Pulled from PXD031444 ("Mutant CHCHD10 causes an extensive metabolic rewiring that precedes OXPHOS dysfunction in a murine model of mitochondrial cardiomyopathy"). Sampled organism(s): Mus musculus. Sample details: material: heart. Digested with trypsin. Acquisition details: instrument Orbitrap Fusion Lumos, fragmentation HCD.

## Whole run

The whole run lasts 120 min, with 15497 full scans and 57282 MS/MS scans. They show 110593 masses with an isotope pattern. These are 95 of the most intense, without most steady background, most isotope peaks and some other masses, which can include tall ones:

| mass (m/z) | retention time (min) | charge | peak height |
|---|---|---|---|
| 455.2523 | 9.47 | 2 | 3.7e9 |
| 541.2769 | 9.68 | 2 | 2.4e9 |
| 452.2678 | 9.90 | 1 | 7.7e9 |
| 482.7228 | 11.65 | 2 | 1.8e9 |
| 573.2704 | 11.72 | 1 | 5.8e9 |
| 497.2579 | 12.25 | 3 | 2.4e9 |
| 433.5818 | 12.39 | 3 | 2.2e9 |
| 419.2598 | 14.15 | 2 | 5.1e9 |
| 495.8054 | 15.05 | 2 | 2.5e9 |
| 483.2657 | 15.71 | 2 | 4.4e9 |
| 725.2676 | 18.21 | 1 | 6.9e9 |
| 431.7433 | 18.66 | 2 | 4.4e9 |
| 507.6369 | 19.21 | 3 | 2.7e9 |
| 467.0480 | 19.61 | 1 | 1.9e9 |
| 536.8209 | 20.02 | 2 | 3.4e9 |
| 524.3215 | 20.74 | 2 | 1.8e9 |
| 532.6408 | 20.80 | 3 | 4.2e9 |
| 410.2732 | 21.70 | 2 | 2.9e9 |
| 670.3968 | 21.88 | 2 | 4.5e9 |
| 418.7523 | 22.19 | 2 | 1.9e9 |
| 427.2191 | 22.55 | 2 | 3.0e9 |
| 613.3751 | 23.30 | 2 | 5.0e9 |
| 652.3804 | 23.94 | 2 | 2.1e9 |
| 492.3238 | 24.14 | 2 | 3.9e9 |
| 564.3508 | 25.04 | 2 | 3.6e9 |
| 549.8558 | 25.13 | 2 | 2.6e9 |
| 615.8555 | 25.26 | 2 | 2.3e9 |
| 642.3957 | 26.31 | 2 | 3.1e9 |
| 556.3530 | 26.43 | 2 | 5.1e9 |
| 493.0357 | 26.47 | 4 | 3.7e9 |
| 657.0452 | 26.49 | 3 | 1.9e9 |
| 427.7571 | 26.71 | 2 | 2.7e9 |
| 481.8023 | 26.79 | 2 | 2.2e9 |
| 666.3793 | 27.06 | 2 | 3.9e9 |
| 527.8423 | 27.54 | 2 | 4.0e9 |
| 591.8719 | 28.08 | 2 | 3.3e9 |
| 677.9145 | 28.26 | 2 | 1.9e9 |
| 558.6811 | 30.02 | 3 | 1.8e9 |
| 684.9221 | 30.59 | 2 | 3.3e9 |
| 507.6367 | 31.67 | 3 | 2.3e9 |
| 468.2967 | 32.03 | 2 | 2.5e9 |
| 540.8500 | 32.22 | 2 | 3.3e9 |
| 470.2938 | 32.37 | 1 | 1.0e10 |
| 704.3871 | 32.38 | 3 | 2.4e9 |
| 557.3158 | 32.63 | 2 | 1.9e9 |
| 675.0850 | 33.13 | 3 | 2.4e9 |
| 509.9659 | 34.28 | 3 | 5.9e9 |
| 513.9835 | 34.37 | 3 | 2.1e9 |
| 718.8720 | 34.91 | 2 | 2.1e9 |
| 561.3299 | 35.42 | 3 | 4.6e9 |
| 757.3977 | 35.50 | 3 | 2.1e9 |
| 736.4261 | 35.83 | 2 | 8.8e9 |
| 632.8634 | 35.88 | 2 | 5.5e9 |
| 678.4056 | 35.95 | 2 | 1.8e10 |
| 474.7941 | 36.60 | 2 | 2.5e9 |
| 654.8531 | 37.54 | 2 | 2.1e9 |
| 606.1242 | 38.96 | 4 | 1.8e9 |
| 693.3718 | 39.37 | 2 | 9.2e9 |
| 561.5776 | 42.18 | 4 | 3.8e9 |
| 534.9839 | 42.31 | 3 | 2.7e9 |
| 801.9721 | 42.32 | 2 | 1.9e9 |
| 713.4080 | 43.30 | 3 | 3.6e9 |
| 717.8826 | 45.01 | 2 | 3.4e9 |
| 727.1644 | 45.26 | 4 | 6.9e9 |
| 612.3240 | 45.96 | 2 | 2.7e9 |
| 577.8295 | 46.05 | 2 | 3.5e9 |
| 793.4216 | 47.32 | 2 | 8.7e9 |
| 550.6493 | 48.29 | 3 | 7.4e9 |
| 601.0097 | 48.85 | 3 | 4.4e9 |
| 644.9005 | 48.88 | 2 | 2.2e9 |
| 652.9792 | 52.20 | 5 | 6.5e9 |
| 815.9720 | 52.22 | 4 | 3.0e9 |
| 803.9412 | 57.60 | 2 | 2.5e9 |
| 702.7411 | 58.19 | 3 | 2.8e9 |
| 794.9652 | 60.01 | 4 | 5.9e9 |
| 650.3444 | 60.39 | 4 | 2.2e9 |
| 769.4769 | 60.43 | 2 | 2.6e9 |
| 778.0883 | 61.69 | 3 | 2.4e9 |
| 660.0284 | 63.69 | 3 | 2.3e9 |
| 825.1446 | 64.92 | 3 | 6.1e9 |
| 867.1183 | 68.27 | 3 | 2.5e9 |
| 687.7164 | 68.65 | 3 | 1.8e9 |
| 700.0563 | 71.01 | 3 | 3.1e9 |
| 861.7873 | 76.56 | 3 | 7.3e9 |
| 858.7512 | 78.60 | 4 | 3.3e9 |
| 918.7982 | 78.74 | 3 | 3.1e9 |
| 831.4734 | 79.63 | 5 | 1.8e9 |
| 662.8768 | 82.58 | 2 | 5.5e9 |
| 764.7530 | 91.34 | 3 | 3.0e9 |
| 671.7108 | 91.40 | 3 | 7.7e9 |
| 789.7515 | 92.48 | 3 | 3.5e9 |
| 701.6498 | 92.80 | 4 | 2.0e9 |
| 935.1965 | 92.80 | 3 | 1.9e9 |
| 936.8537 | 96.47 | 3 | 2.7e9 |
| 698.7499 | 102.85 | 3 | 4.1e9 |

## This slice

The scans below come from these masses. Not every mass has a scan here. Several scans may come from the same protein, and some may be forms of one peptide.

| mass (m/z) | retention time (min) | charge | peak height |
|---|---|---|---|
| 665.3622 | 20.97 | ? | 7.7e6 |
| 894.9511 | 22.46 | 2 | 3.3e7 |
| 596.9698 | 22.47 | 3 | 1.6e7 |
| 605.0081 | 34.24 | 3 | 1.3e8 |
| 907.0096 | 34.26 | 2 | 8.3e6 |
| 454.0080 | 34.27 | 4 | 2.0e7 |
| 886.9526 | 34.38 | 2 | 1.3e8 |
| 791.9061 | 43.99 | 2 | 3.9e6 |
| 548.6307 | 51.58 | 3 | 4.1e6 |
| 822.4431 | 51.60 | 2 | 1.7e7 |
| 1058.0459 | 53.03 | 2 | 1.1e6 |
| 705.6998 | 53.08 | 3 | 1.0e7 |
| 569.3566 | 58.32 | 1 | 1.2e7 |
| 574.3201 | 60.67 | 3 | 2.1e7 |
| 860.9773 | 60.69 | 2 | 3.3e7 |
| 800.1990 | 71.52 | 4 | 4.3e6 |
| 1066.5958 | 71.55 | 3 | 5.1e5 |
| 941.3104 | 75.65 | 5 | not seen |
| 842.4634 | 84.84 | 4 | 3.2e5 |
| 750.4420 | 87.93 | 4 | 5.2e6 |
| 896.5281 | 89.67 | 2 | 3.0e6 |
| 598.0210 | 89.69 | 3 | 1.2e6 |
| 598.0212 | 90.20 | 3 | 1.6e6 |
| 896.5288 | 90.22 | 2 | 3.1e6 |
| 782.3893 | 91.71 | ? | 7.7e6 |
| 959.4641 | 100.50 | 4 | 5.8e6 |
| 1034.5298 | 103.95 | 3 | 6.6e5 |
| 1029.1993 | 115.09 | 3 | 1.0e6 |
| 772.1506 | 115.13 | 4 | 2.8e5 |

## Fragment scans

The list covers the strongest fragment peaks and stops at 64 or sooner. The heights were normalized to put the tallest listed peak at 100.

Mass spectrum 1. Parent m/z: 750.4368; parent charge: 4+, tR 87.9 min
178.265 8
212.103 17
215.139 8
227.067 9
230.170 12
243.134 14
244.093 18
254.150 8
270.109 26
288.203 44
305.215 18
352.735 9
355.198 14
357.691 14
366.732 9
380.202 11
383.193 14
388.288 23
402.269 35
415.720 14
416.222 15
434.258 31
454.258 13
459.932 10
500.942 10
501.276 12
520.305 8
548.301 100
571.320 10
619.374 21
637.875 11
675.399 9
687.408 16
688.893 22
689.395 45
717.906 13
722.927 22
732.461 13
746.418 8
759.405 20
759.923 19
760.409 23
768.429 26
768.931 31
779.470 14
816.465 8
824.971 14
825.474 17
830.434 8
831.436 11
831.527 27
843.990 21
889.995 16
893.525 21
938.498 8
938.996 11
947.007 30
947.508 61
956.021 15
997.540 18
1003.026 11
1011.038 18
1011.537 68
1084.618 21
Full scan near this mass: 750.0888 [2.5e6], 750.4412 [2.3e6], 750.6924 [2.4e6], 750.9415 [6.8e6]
Peptide call: AK(tmtpro)DIVPGDIVEIAVGDK(tmtpro)VPADIR
Chance of being right: 0.90
Peak annotations:
288.203  y2
305.215  whole tag
366.732  b4^2
571.320  y5
619.374  b3
637.875  y9^2
687.408  y10^2
722.927  y11^2
732.461  b4
779.470  y12^2
831.527  b5
843.990  y13^2
893.525  y14^2
1084.618  y18^2

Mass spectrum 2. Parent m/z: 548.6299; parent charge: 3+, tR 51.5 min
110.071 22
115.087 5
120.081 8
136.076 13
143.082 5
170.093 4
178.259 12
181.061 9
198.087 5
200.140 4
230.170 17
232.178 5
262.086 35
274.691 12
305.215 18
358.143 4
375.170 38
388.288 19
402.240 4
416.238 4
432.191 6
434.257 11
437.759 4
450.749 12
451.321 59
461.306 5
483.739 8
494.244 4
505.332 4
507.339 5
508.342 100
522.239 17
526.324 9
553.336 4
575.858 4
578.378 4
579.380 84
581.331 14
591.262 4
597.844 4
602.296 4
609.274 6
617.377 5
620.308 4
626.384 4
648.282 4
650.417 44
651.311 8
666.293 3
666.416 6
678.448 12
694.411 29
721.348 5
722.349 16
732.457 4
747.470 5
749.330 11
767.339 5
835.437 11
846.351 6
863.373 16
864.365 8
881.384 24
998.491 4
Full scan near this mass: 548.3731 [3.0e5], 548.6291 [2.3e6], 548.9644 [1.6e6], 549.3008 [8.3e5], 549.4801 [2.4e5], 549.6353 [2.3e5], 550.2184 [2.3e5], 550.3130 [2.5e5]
Peptide call: NM(ox)LFSGTNIAAGK(tmtpro)
Chance of being right: 0.99
Peak annotations:
115.087  AA-CO internal
120.081  imm F
143.082  AA internal
198.087  b2-CH4SO
262.086  b2
305.215  whole tag
358.143  b3-NH3
375.170  b3
451.321  y1
494.244  a4
508.342  y2
522.239  b4
579.380  y3
591.262  b5-H2O
602.296  b6-CH4SO
609.274  b5
648.282  b6-H2O
650.417  y4
666.293  b6
749.330  b7-H2O
767.339  b7
863.373  b8-H2O
864.365  b8-NH3
881.384  b8

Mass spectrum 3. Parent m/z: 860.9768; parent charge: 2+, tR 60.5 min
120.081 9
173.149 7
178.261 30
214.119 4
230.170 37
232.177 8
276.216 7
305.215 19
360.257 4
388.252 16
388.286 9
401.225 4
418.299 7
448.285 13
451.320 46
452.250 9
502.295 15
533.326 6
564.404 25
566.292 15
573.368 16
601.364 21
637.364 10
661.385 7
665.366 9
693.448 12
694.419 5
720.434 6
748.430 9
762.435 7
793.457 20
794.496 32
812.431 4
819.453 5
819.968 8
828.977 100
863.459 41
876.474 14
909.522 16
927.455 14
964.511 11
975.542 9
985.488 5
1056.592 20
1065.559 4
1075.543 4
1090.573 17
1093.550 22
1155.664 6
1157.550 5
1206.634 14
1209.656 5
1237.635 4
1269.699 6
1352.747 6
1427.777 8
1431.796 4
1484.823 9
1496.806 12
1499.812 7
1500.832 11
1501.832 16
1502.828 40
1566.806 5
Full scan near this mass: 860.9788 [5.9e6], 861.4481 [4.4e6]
Peptide call: (tmtpro)-M(ox)NVFDTELK(tmtpro)
Chance of being right: 0.99
Peak annotations:
120.081  imm F
305.215  whole tag
451.320  y1
452.250  b1
502.295  b2-CH4SO
564.404  y2
566.292  b2
601.364  b3-CH4SO
637.364  a3
665.366  b3
693.448  y3
748.430  b4-CH4SO
794.496  y4
812.431  b4
828.977  precursor-CH4SO^2
863.459  b5-CH4SO
909.522  y5
927.455  b5
964.511  b6-CH4SO
1056.592  y6
1093.550  b7-CH4SO
1155.664  y7
1157.550  b7
1206.634  b8-CH4SO
1269.699  y8

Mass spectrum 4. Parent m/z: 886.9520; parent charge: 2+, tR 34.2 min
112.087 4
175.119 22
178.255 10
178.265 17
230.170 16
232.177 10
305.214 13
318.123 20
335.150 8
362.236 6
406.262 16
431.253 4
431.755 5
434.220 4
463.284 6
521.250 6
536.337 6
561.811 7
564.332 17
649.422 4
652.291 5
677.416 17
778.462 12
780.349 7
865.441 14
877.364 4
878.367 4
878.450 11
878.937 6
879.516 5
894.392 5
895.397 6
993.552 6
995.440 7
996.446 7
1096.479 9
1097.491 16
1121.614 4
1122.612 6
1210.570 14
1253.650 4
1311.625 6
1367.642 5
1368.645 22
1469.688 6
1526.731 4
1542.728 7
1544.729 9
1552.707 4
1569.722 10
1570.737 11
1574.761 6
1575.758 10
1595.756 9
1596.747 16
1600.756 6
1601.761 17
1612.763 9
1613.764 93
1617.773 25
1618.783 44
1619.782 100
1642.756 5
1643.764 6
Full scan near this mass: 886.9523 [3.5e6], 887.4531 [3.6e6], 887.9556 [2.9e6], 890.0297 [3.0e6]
Peptide call: (tmtpro)-TGTLTTNQMSVC(cam)R
Chance of being right: 0.99
Peak annotations:
112.087  imm R-NH3
175.119  y1
305.214  whole tag
318.123  y2-NH3
335.150  y2
406.262  b1
434.220  y3
463.284  b2
521.250  y4
536.337  a3
564.332  b3
649.422  a4
652.291  y5
677.416  b4
778.462  b5
780.349  y6
877.364  y7-NH3
878.367  y7-NH3 13C
879.516  b6
894.392  y7
993.552  b7
995.440  y8
996.446  y8 13C
1096.479  y9
1121.614  b8
1122.612  b8 13C
1367.642  y12

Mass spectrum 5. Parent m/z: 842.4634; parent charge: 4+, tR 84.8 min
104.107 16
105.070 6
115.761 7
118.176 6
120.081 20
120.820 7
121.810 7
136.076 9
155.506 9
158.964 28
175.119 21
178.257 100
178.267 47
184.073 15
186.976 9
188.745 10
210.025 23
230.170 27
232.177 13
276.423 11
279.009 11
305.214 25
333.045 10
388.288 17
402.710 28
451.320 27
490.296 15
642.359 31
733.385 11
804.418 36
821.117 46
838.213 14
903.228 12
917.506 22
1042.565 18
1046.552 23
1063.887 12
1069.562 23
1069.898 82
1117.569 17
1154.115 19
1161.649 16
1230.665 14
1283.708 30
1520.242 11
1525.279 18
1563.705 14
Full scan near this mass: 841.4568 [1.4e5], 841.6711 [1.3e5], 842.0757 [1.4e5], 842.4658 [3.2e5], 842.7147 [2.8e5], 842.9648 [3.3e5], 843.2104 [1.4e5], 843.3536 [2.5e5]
Peptide call: (tmtpro)-NAENAIEALK(tmtpro)EYEPEMGK(tmtpro)VYR
Chance of being right: 0.90
Peak annotations:
136.076  imm Y
175.119  y1
305.214  whole tag
490.296  b2
642.359  y8^2
733.385  b4
804.418  b5
838.213  precursor-NH3^4
917.506  b6
1042.565  b13^2
1046.552  b7
1117.569  b8
1230.665  b9
1283.708  y8

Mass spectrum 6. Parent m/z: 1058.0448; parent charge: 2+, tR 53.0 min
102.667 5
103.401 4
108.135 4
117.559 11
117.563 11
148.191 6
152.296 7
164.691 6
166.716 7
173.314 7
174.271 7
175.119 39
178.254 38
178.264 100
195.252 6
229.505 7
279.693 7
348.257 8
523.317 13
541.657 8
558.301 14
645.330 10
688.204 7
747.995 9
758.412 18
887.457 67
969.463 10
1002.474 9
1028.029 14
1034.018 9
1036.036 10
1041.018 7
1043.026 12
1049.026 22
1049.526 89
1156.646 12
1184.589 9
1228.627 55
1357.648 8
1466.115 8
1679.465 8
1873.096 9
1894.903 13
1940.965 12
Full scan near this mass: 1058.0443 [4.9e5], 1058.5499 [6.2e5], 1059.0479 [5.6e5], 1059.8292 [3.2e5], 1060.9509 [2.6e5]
Peptide call: (tmtpro)-AFTGREFDELSPSAQR
Chance of being right: 0.90
Peak annotations:
175.119  y1
348.257  a1
523.317  b2
558.301  y5
645.330  y6
758.412  y7
887.457  y8
1002.474  y9
1049.026  precursor-H2O^2
1049.526  precursor-NH3^2
1228.627  b8
1940.965  b15

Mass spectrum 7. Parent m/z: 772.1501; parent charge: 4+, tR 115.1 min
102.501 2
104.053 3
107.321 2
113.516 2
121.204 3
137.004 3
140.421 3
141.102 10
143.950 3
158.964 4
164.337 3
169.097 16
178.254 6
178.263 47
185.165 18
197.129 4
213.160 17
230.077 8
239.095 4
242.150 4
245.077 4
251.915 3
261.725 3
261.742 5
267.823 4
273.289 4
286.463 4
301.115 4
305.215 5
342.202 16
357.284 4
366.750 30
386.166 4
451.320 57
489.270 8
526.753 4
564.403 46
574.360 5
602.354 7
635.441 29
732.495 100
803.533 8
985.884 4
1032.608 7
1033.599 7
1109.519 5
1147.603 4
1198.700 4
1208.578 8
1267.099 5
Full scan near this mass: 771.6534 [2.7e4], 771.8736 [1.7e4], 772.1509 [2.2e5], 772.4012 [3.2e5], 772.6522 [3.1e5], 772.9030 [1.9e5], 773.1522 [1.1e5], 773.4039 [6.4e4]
Peptide call: IVEFLQSFDEITAMTGDGVNDAPALK(tmtpro)
Chance of being right: 0.90
Peak annotations:
104.053  imm M
141.102  AP-CO internal
169.097  AP internal
185.165  a2
213.160  b2
230.077  ND internal
242.150  LQ internal
245.077  DE internal
301.115  NDA internal
305.215  whole tag
342.202  b3
366.750  y4^2
386.166  DGVN internal
451.320  y1
489.270  b4
564.403  y2
574.360  a5
602.354  b5
635.441  y3
732.495  y4
803.533  y5
1032.608  y7
1208.578  b10

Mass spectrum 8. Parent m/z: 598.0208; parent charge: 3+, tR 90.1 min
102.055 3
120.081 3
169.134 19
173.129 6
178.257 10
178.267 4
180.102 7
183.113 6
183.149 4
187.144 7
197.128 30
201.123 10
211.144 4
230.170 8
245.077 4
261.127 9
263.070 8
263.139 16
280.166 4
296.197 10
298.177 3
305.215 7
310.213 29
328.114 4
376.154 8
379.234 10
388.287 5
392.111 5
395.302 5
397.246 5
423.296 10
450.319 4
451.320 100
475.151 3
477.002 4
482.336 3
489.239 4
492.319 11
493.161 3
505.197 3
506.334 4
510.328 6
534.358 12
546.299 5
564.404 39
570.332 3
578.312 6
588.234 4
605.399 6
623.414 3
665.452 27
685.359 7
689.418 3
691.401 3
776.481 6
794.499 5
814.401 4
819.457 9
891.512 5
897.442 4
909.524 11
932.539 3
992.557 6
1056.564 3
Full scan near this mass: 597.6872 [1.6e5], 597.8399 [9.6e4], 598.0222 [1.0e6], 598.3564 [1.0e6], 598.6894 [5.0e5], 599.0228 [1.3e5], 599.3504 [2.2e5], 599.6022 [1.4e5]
Peptide call: ISLPVILM(ox)DETLK(tmtpro)
Chance of being right: 0.99
Peak annotations:
102.055  imm E
169.134  PV-CO internal
173.129  a2
183.113  b2-H2O
183.149  LP-CO internal
197.128  PV internal
201.123  b2
211.144  LP internal
245.077  DE internal
261.127  LM(ox) internal
263.070  M(ox)D internal
280.166  SLP-H2O internal
296.197  b3-H2O
298.177  SLP internal
305.215  whole tag
310.213  LPV internal
376.154  LM(ox)D internal
392.111  M(ox)DE internal
397.246  SLPV internal
423.296  LPVI internal
451.320  y1
482.336  a5
489.239  ILM(ox)D internal
492.319  b5-H2O
493.161  M(ox)DET internal
505.197  LM(ox)DE internal
510.328  b5
564.404  y2
570.332  PVILM(ox) internal
605.399  b6-H2O
623.414  b6
665.452  y3
685.359  PVILM(ox)D internal
691.401  y9^2
776.481  y4-H2O
794.499  y4
891.512  y5-H2O
909.524  y5
992.557  y6-CH4SO
1056.564  y6

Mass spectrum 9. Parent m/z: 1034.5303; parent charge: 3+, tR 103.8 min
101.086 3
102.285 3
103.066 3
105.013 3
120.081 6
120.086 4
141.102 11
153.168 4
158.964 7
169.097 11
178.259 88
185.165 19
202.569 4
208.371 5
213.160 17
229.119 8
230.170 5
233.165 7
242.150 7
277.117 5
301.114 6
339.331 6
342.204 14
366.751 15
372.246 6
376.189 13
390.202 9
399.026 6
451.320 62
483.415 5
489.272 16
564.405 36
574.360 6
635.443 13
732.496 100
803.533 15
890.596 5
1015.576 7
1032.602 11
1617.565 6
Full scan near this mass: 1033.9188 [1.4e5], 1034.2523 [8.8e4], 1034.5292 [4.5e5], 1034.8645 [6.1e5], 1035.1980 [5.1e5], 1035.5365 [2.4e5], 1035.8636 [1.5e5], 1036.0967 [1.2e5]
Against scan 7, this peptide measures about 16.00 Da heavier. Recurring here: scan 7's b4, y1, y2, y3, y4, y4^2, y5 and y7.
Peptide call: IVEFLQSFDEITAM(ox)TGDGVNDAPALK(tmtpro)
Chance of being right: 0.90
Peak annotations:
120.081  imm F
141.102  AP-CO internal
169.097  AP internal
185.165  a2
213.160  b2
229.119  VE internal
242.150  LQ internal
277.117  EF internal
301.114  NDA internal
342.204  b3
366.751  y4^2
376.189  VEF internal
390.202  EFL internal
451.320  y1
489.272  b4
564.405  y2
635.443  y3
732.496  y4
803.533  y5
1015.576  y7-NH3
1032.602  y7

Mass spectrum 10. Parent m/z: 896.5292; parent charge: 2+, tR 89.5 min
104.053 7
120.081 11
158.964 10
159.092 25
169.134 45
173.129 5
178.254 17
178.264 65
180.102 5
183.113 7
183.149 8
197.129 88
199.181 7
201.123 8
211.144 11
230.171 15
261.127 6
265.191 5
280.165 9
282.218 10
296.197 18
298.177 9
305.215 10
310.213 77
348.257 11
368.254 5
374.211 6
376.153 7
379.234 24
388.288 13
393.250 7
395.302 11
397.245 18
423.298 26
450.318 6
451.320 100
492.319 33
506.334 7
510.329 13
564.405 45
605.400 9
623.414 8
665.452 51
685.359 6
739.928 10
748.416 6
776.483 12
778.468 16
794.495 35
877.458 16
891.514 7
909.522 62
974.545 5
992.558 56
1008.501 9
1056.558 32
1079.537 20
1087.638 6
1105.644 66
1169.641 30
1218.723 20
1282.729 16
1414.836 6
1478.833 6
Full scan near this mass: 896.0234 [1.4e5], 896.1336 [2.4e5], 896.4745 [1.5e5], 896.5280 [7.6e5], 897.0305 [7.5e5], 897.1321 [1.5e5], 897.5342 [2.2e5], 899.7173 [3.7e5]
The same neutral mass as scan 8, in a different charge state. Shared peaks include scan 8's b5, b6, y1, y2, y3, y4, y5 and y6.
Peptide call: ISLPVILM(ox)DETLK(tmtpro)
Chance of being right: 0.99
Peak annotations:
104.053  imm M
173.129  a2
183.113  b2-H2O
201.123  b2
280.165  SLP-H2O internal
296.197  b3-H2O
298.177  SLP internal
305.215  whole tag
310.213  LPV internal
374.211  ILM(ox) internal
376.153  LM(ox)D internal
393.250  b4-H2O
397.245  SLPV internal
423.298  LPVI internal
451.320  y1
492.319  b5-H2O
510.329  b5
564.405  y2
605.400  b6-H2O
623.414  b6
665.452  y3
685.359  PVILM(ox)D internal
739.928  y10^2
776.483  y4-H2O
794.495  y4
891.514  y5-H2O
909.522  y5
992.558  y6-CH4SO
1056.558  y6
1105.644  y7-CH4SO
1169.641  y7
1218.723  y8-CH4SO
1282.729  y8

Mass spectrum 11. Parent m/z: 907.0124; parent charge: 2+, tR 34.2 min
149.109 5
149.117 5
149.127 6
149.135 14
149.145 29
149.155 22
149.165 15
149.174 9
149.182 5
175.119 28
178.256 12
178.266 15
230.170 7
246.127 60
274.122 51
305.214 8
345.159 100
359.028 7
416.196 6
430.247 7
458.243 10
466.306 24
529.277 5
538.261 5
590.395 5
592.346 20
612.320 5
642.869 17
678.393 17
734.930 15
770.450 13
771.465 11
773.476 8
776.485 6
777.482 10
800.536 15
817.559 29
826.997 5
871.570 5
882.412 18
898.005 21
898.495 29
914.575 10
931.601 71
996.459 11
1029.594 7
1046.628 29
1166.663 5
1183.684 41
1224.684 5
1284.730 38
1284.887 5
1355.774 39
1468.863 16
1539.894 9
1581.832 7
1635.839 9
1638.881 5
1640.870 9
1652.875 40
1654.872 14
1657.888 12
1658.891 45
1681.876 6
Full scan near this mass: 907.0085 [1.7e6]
Peptide call: C(cam)LALATHDNPLK(tmtpro)R
Chance of being right: 0.99
Peak annotations:
175.119  y1
246.127  a2
274.122  b2
305.214  whole tag
345.159  b3
430.247  a4
458.243  b4
529.277  b5
538.261  b10-H2O^2
590.395  y2-NH3
592.346  y7^2
612.320  b6-H2O
642.869  y8^2
678.393  y9^2
734.930  y10^2
770.450  y11^2
800.536  y4-NH3
817.559  y4
826.997  y12^2
882.412  b8
898.005  precursor-H2O^2
898.495  precursor-NH3^2
914.575  y5-NH3
931.601  y5
996.459  b9
1029.594  y6-NH3
1046.628  y6
1166.663  y7-NH3
1183.684  y7
1284.730  y8
1355.774  y9
1468.863  y10
1539.894  y11
1638.881  b12

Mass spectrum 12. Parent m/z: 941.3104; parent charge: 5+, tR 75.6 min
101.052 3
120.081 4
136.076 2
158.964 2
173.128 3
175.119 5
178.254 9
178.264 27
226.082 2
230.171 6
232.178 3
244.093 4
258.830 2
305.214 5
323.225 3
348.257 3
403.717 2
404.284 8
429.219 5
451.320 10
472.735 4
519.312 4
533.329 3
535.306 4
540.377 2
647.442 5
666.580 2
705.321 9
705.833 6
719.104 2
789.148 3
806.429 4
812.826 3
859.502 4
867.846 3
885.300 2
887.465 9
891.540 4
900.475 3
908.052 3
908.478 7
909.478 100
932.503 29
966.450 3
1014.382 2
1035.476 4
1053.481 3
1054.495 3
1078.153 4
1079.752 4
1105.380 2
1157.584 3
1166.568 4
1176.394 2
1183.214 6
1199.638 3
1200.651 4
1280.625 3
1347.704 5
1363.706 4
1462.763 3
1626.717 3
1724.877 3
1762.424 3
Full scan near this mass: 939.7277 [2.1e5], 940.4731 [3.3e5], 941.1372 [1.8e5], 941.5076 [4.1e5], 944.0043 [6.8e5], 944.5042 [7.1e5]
Peptide call: (tmtpro)-VEGDTC(cam)SLNEFSITGSTYAPIGEVQK(tmtpro)DDK(tmtpro)PVK(tmtpro) isolated at M+1
Chance of being right: 0.90
Peak annotations:
120.081  imm F
136.076  imm Y
305.214  whole tag
404.284  b1
451.320  y1
533.329  b2
540.377  y4^2
647.442  y3
719.104  y11^3
789.148  y13^3
806.429  b5
812.826  y14^3
966.450  b6
1035.476  b7-H2O
1053.481  b7
1078.153  y11^2
1079.752  y4
1166.568  b8
1183.214  y13^2
1280.625  b9
1626.717  b12-NH3

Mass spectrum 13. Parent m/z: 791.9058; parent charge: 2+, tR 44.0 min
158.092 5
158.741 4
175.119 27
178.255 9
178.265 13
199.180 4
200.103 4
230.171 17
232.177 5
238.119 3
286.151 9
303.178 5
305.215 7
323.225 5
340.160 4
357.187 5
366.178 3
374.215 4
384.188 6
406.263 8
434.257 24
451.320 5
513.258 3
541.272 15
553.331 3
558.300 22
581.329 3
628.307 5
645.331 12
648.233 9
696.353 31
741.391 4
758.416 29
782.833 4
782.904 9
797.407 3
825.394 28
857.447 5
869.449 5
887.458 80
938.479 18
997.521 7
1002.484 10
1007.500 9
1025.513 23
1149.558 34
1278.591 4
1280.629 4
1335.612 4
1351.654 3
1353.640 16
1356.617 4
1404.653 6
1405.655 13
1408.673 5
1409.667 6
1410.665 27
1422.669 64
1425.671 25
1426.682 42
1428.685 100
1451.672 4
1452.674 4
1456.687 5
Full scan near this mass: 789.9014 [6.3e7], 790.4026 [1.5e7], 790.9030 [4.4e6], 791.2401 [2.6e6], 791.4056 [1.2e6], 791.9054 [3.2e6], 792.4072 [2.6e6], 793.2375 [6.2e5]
Relative to scan 6, this peptide measures about 532.28 Da lighter. Shared peaks include that scan's y1, y5, y6, y7, y8 and y9. Moved by the same mass: that scan's b8 to 696.353 (b3 here).
Peptide call: (tmtpro)-EFDELSPSAQR
Chance of being right: 0.99
Peak annotations:
158.092  y1-NH3
175.119  y1
200.103  AQ internal
286.151  y2-NH3
303.178  y2
305.215  whole tag
357.187  y3-NH3
374.215  y3
384.188  PSAQ internal
406.263  a1
434.257  b1
541.272  y5-NH3
553.331  a2
558.300  y5
581.329  b2
628.307  y6-NH3
645.331  y6
696.353  b3
741.391  y7-NH3
758.416  y7
782.904  precursor-H2O^2
825.394  b4
869.449  y8-H2O
887.458  y8
938.479  b5
997.521  a6
1002.484  y9
1007.500  b6-H2O
1025.513  b6
1149.558  y10
1280.629  b9

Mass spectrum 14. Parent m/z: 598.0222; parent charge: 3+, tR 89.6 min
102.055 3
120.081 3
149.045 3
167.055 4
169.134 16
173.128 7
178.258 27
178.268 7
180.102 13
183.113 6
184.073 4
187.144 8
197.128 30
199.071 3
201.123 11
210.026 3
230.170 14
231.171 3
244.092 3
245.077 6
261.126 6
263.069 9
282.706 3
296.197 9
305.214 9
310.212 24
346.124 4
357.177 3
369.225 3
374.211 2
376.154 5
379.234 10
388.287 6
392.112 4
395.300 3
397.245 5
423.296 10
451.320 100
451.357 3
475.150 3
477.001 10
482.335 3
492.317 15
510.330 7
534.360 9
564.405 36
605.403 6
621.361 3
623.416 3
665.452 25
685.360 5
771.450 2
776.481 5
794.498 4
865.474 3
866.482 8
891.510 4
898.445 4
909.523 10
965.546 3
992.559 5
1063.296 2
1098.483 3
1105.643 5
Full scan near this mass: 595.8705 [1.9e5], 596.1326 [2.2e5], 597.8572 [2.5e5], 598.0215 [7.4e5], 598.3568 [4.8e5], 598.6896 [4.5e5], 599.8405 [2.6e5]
Same neutral mass as scan 10, in a different charge state and at about the same time. The peaks in common include scan 10's b2, b5, b6, y1, y2, y3, y4 and y5.
Peptide call: ISLPVILM(ox)DETLK(tmtpro)
Chance of being right: 0.99
Peak annotations:
102.055  imm E
169.134  PV-CO internal
173.128  a2
183.113  b2-H2O
197.128  PV internal
201.123  b2
245.077  DE internal
261.126  LM(ox) internal
263.069  M(ox)D internal
282.706  y2^2
296.197  b3-H2O
305.214  whole tag
310.212  LPV internal
346.124  DET internal
374.211  ILM(ox) internal
376.154  LM(ox)D internal
392.112  M(ox)DE internal
397.245  SLPV internal
423.296  LPVI internal
451.320  y1
482.335  a5
492.317  b5-H2O
510.330  b5
564.405  y2
605.403  b6-H2O
623.416  b6
665.452  y3
685.360  PVILM(ox)D internal
776.481  y4-H2O
794.498  y4
891.510  y5-H2O
909.523  y5
992.559  y6-CH4SO
1105.643  y7-CH4SO

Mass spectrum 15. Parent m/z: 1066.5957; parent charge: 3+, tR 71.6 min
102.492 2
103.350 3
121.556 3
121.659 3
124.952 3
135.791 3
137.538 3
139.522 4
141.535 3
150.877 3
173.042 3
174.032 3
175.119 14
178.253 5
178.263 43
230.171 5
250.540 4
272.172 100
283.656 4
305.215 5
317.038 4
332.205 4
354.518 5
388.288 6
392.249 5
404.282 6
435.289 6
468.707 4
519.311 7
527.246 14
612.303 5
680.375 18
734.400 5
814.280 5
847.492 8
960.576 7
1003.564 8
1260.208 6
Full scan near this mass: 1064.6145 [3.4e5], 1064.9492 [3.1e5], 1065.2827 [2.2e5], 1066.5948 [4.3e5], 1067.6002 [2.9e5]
Peptide call: (tmtpro)-VDQSILTGESVSVIK(tmtpro)HTDPVPDPR
Chance of being right: 0.90
Peak annotations:
175.119  y1
272.172  y2
283.656  y5-NH3^2
305.215  whole tag
404.282  b1
519.311  b2
680.375  y6
734.400  b4
847.492  b5
960.576  b6

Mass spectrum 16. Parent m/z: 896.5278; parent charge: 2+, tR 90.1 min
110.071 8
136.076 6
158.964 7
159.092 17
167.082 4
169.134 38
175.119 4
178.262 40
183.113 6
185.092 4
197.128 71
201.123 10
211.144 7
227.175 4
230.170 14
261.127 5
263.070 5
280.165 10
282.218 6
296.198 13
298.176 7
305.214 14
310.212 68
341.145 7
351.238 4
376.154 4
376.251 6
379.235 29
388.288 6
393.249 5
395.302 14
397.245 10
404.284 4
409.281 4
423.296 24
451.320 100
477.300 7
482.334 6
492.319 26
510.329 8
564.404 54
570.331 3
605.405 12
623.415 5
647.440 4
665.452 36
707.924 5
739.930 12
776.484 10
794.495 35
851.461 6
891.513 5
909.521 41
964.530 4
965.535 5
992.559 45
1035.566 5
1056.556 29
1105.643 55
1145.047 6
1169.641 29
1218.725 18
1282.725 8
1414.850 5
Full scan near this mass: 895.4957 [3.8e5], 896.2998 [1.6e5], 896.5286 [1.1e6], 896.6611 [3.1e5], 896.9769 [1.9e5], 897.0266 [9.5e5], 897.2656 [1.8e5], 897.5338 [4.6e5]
The same neutral mass as scan 8, in a different charge state and at about the same time. Recurring here: scan 8's b5, b6, y1, y2, y3, y4, y5 and y6.
Peptide call: ISLPVILM(ox)DETLK(tmtpro)
Chance of being right: 0.99
Peak annotations:
169.134  PV-CO internal
183.113  b2-H2O
197.128  PV internal
201.123  b2
211.144  LP internal
227.175  IL internal
261.127  LM(ox) internal
263.070  M(ox)D internal
280.165  SLP-H2O internal
296.198  b3-H2O
298.176  SLP internal
305.214  whole tag
310.212  LPV internal
376.154  LM(ox)D internal
393.249  b4-H2O
397.245  SLPV internal
423.296  LPVI internal
451.320  y1
482.334  a5
492.319  b5-H2O
510.329  b5
564.404  y2
570.331  PVILM(ox) internal
605.405  b6-H2O
623.415  b6
647.440  y3-H2O
665.452  y3
707.924  y10-CH4SO^2
739.930  y10^2
776.484  y4-H2O
794.495  y4
891.513  y5-H2O
909.521  y5
992.559  y6-CH4SO
1056.556  y6
1105.643  y7-CH4SO
1169.641  y7
1218.725  y8-CH4SO
1282.725  y8
1414.850  y10-CH4SO

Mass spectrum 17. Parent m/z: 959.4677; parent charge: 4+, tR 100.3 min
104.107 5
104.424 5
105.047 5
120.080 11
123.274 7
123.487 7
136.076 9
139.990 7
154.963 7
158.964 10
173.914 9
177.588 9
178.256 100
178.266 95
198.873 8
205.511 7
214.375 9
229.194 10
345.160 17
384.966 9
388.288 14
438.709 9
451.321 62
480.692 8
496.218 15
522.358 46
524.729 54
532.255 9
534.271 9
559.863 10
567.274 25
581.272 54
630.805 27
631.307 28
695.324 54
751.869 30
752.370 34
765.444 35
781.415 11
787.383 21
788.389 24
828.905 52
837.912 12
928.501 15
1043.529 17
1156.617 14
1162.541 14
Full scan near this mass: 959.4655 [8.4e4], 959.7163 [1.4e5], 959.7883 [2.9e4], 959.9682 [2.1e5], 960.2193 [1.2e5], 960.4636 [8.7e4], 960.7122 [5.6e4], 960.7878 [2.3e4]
Peptide call: (tmtpro)-C(cam)HQ(-nh3)YDGLVELATIC(cam)ALC(cam)NDSALDYNEAK(tmtpro)
Chance of being right: 0.70
Could also be: something else (confidence 0.30)
Peak annotations:
136.076  imm Y
345.160  IC(cam)A internal
438.709  b4^2
451.321  y1
496.218  b5^2
522.358  y2
524.729  b6^2
581.272  b7^2
630.805  b8^2
631.307  b8^2 13C
695.324  b9^2
751.869  b10^2
752.370  b10^2 13C
765.444  y4
787.383  b11^2
828.905  b12-H2O^2
837.912  b12^2
928.501  y5
1043.529  y6
1156.617  y7

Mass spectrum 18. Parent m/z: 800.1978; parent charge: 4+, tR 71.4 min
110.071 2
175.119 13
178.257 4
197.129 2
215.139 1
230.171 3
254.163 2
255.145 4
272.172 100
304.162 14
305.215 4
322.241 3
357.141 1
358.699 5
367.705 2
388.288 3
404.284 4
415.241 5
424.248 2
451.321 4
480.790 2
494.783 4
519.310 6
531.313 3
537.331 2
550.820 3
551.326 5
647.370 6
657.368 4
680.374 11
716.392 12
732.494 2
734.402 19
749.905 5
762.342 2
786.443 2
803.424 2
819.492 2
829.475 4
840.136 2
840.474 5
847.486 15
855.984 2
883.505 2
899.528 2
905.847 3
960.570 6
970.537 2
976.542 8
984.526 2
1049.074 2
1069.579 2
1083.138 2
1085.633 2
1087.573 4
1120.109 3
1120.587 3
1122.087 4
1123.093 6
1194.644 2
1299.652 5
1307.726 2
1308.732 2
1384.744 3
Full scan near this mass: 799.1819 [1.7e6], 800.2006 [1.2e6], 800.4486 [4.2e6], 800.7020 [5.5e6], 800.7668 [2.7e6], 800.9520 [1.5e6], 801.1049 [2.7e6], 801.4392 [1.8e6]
Same neutral mass as scan 15, at another charge and at about the same time. Recurring here: that scan's b1, b2, b4, b5, b6, y1, y2 and y6.
Peptide call: (tmtpro)-VDQSILTGESVSVIK(tmtpro)HTDPVPDPR
Chance of being right: 0.90
Peak annotations:
110.071  imm H
175.119  y1
197.129  PV internal
215.139  LT internal
254.163  y2-H2O
255.145  y2-NH3
272.172  y2
305.215  whole tag
404.284  b1
519.310  b2
647.370  b3
680.374  y6
716.392  b4-H2O
732.494  SVIK(tmtpro) internal
734.402  b4
786.443  K(tmtpro)HTD internal
819.492  a5
829.475  b5-H2O
840.136  b18^3
840.474  b18^3 13C
847.486  b5
960.570  b6
1083.138  b15^2

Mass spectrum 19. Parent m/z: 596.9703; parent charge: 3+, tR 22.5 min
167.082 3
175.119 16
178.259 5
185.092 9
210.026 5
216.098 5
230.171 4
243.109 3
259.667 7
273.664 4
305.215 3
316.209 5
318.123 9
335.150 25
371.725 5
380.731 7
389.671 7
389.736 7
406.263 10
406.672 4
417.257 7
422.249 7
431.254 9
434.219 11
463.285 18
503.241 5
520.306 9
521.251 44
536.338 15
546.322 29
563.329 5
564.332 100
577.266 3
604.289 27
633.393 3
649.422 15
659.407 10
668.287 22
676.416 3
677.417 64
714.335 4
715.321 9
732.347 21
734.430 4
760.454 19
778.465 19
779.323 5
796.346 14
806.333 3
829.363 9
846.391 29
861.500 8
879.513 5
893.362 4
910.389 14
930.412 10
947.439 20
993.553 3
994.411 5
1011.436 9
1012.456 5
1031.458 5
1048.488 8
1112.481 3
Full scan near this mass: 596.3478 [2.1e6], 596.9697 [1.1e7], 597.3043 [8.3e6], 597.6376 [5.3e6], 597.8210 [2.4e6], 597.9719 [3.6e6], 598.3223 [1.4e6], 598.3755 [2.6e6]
Relative to scan 4, the neutral mass is about 16.00 Da heavier. Shared peaks include scan 4's b4, b5, b6, b7, y1, y2, y3 and y4. Moved by the same mass: that scan's y5 to 668.287, y6 to 796.346, y7 to 910.389, y8 to 1011.436, y9 to 1112.481.
Peptide call: (tmtpro)-TGTLTTNQM(ox)SVC(cam)R
Chance of being right: 0.99
Peak annotations:
175.119  y1
216.098  TN internal
243.109  NQ internal
305.215  whole tag
318.123  y2-NH3
335.150  y2
389.671  y6-H2O^2
406.263  b1
434.219  y3
463.285  b2
503.241  y4-H2O
521.251  y4
536.338  a3
546.322  b3-H2O
564.332  b3
604.289  y10-H2O^2
649.422  a4
659.407  b4-H2O
668.287  y5
677.417  b4
732.347  y6-CH4SO
760.454  b5-H2O
778.465  b5
779.323  y6-NH3
796.346  y6
846.391  y7-CH4SO
861.500  b6-H2O
879.513  b6
893.362  y7-NH3
910.389  y7
947.439  y8-CH4SO
993.553  b7
994.411  y8-NH3
1011.436  y8
1048.488  y9-CH4SO
1112.481  y9

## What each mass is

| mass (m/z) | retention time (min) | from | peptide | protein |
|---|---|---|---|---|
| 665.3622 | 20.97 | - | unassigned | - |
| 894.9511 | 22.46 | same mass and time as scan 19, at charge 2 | (tmtpro)-TGTLTTNQM(ox)SVC(cam)R | Atp2a2 (or a close relative) |
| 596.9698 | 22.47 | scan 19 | (tmtpro)-TGTLTTNQM(ox)SVC(cam)R | Atp2a2 (or a close relative) |
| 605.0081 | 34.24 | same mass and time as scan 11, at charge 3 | C(cam)LALATHDNPLK(tmtpro)R | Atp2a2 |
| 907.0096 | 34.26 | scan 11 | C(cam)LALATHDNPLK(tmtpro)R | Atp2a2 |
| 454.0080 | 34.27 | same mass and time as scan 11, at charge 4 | C(cam)LALATHDNPLK(tmtpro)R | Atp2a2 |
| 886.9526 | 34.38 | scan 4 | (tmtpro)-TGTLTTNQMSVC(cam)R | Atp2a2 (or a close relative) |
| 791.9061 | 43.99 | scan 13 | (tmtpro)-EFDELSPSAQR | Atp2a2 |
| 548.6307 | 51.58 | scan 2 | NM(ox)LFSGTNIAAGK(tmtpro) | Atp2a2 (or a close relative) |
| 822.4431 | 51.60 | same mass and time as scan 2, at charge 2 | NM(ox)LFSGTNIAAGK(tmtpro) | Atp2a2 (or a close relative) |
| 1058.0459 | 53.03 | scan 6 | (tmtpro)-AFTGREFDELSPSAQR | Atp2a2 |
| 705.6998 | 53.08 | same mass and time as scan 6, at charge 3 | (tmtpro)-AFTGREFDELSPSAQR | Atp2a2 |
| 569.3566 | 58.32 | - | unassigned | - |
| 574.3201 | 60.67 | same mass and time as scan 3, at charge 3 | (tmtpro)-M(ox)NVFDTELK(tmtpro) | Atp2a2 |
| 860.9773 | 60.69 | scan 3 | (tmtpro)-M(ox)NVFDTELK(tmtpro) | Atp2a2 |
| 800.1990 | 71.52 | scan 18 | (tmtpro)-VDQSILTGESVSVIK(tmtpro)HTDPVPDPR | Atp2a2 (or a close relative) |
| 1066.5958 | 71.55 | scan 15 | (tmtpro)-VDQSILTGESVSVIK(tmtpro)HTDPVPDPR | Atp2a2 (or a close relative) |
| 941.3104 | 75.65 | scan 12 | (tmtpro)-VEGDTC(cam)SLNEFSITGSTYAPIGEVQK(tmtpro)DDK(tmtpro)PVK(tmtpro) isolated at M+1 | Atp2a2 |
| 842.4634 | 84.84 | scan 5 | (tmtpro)-NAENAIEALK(tmtpro)EYEPEMGK(tmtpro)VYR | Atp2a2 (or a close relative) |
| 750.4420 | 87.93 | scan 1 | AK(tmtpro)DIVPGDIVEIAVGDK(tmtpro)VPADIR | Atp2a2 |
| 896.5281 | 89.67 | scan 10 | ISLPVILM(ox)DETLK(tmtpro) | Atp2a2 |
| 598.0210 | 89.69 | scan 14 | ISLPVILM(ox)DETLK(tmtpro) | Atp2a2 |
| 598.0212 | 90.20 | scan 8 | ISLPVILM(ox)DETLK(tmtpro) | Atp2a2 |
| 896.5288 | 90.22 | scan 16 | ISLPVILM(ox)DETLK(tmtpro) | Atp2a2 |
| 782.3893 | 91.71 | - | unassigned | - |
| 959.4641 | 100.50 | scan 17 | (tmtpro)-C(cam)HQ(-nh3)YDGLVELATIC(cam)ALC(cam)NDSALDYNEAK(tmtpro) (uncertain) | Atp2a2, if the peptide is right |
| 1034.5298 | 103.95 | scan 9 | IVEFLQSFDEITAM(ox)TGDGVNDAPALK(tmtpro) | Atp2a2 |
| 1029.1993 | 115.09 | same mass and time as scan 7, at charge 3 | IVEFLQSFDEITAMTGDGVNDAPALK(tmtpro) | Atp2a2 |
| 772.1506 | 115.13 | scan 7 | IVEFLQSFDEITAMTGDGVNDAPALK(tmtpro) | Atp2a2 |

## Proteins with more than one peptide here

- Scans 1, 2, 3, 4, 5, 6, 7, 8, 9, 10, 11, 12, 13, 14, 15, 16, 18 and 19: 12 peptides of Sarcoplasmic/endoplasmic reticulum calcium ATPase 2 (Atp2a2, O55143). These scans cover residues 111-131, 142-164, 175-198, 206-218, 353-365, 372-403, 452-460, 560-572, 651-666, 686-711 and 972-984 of its 1044 residues. 4 of the peptides could also come from a close relative. Scan 17 may belong here too.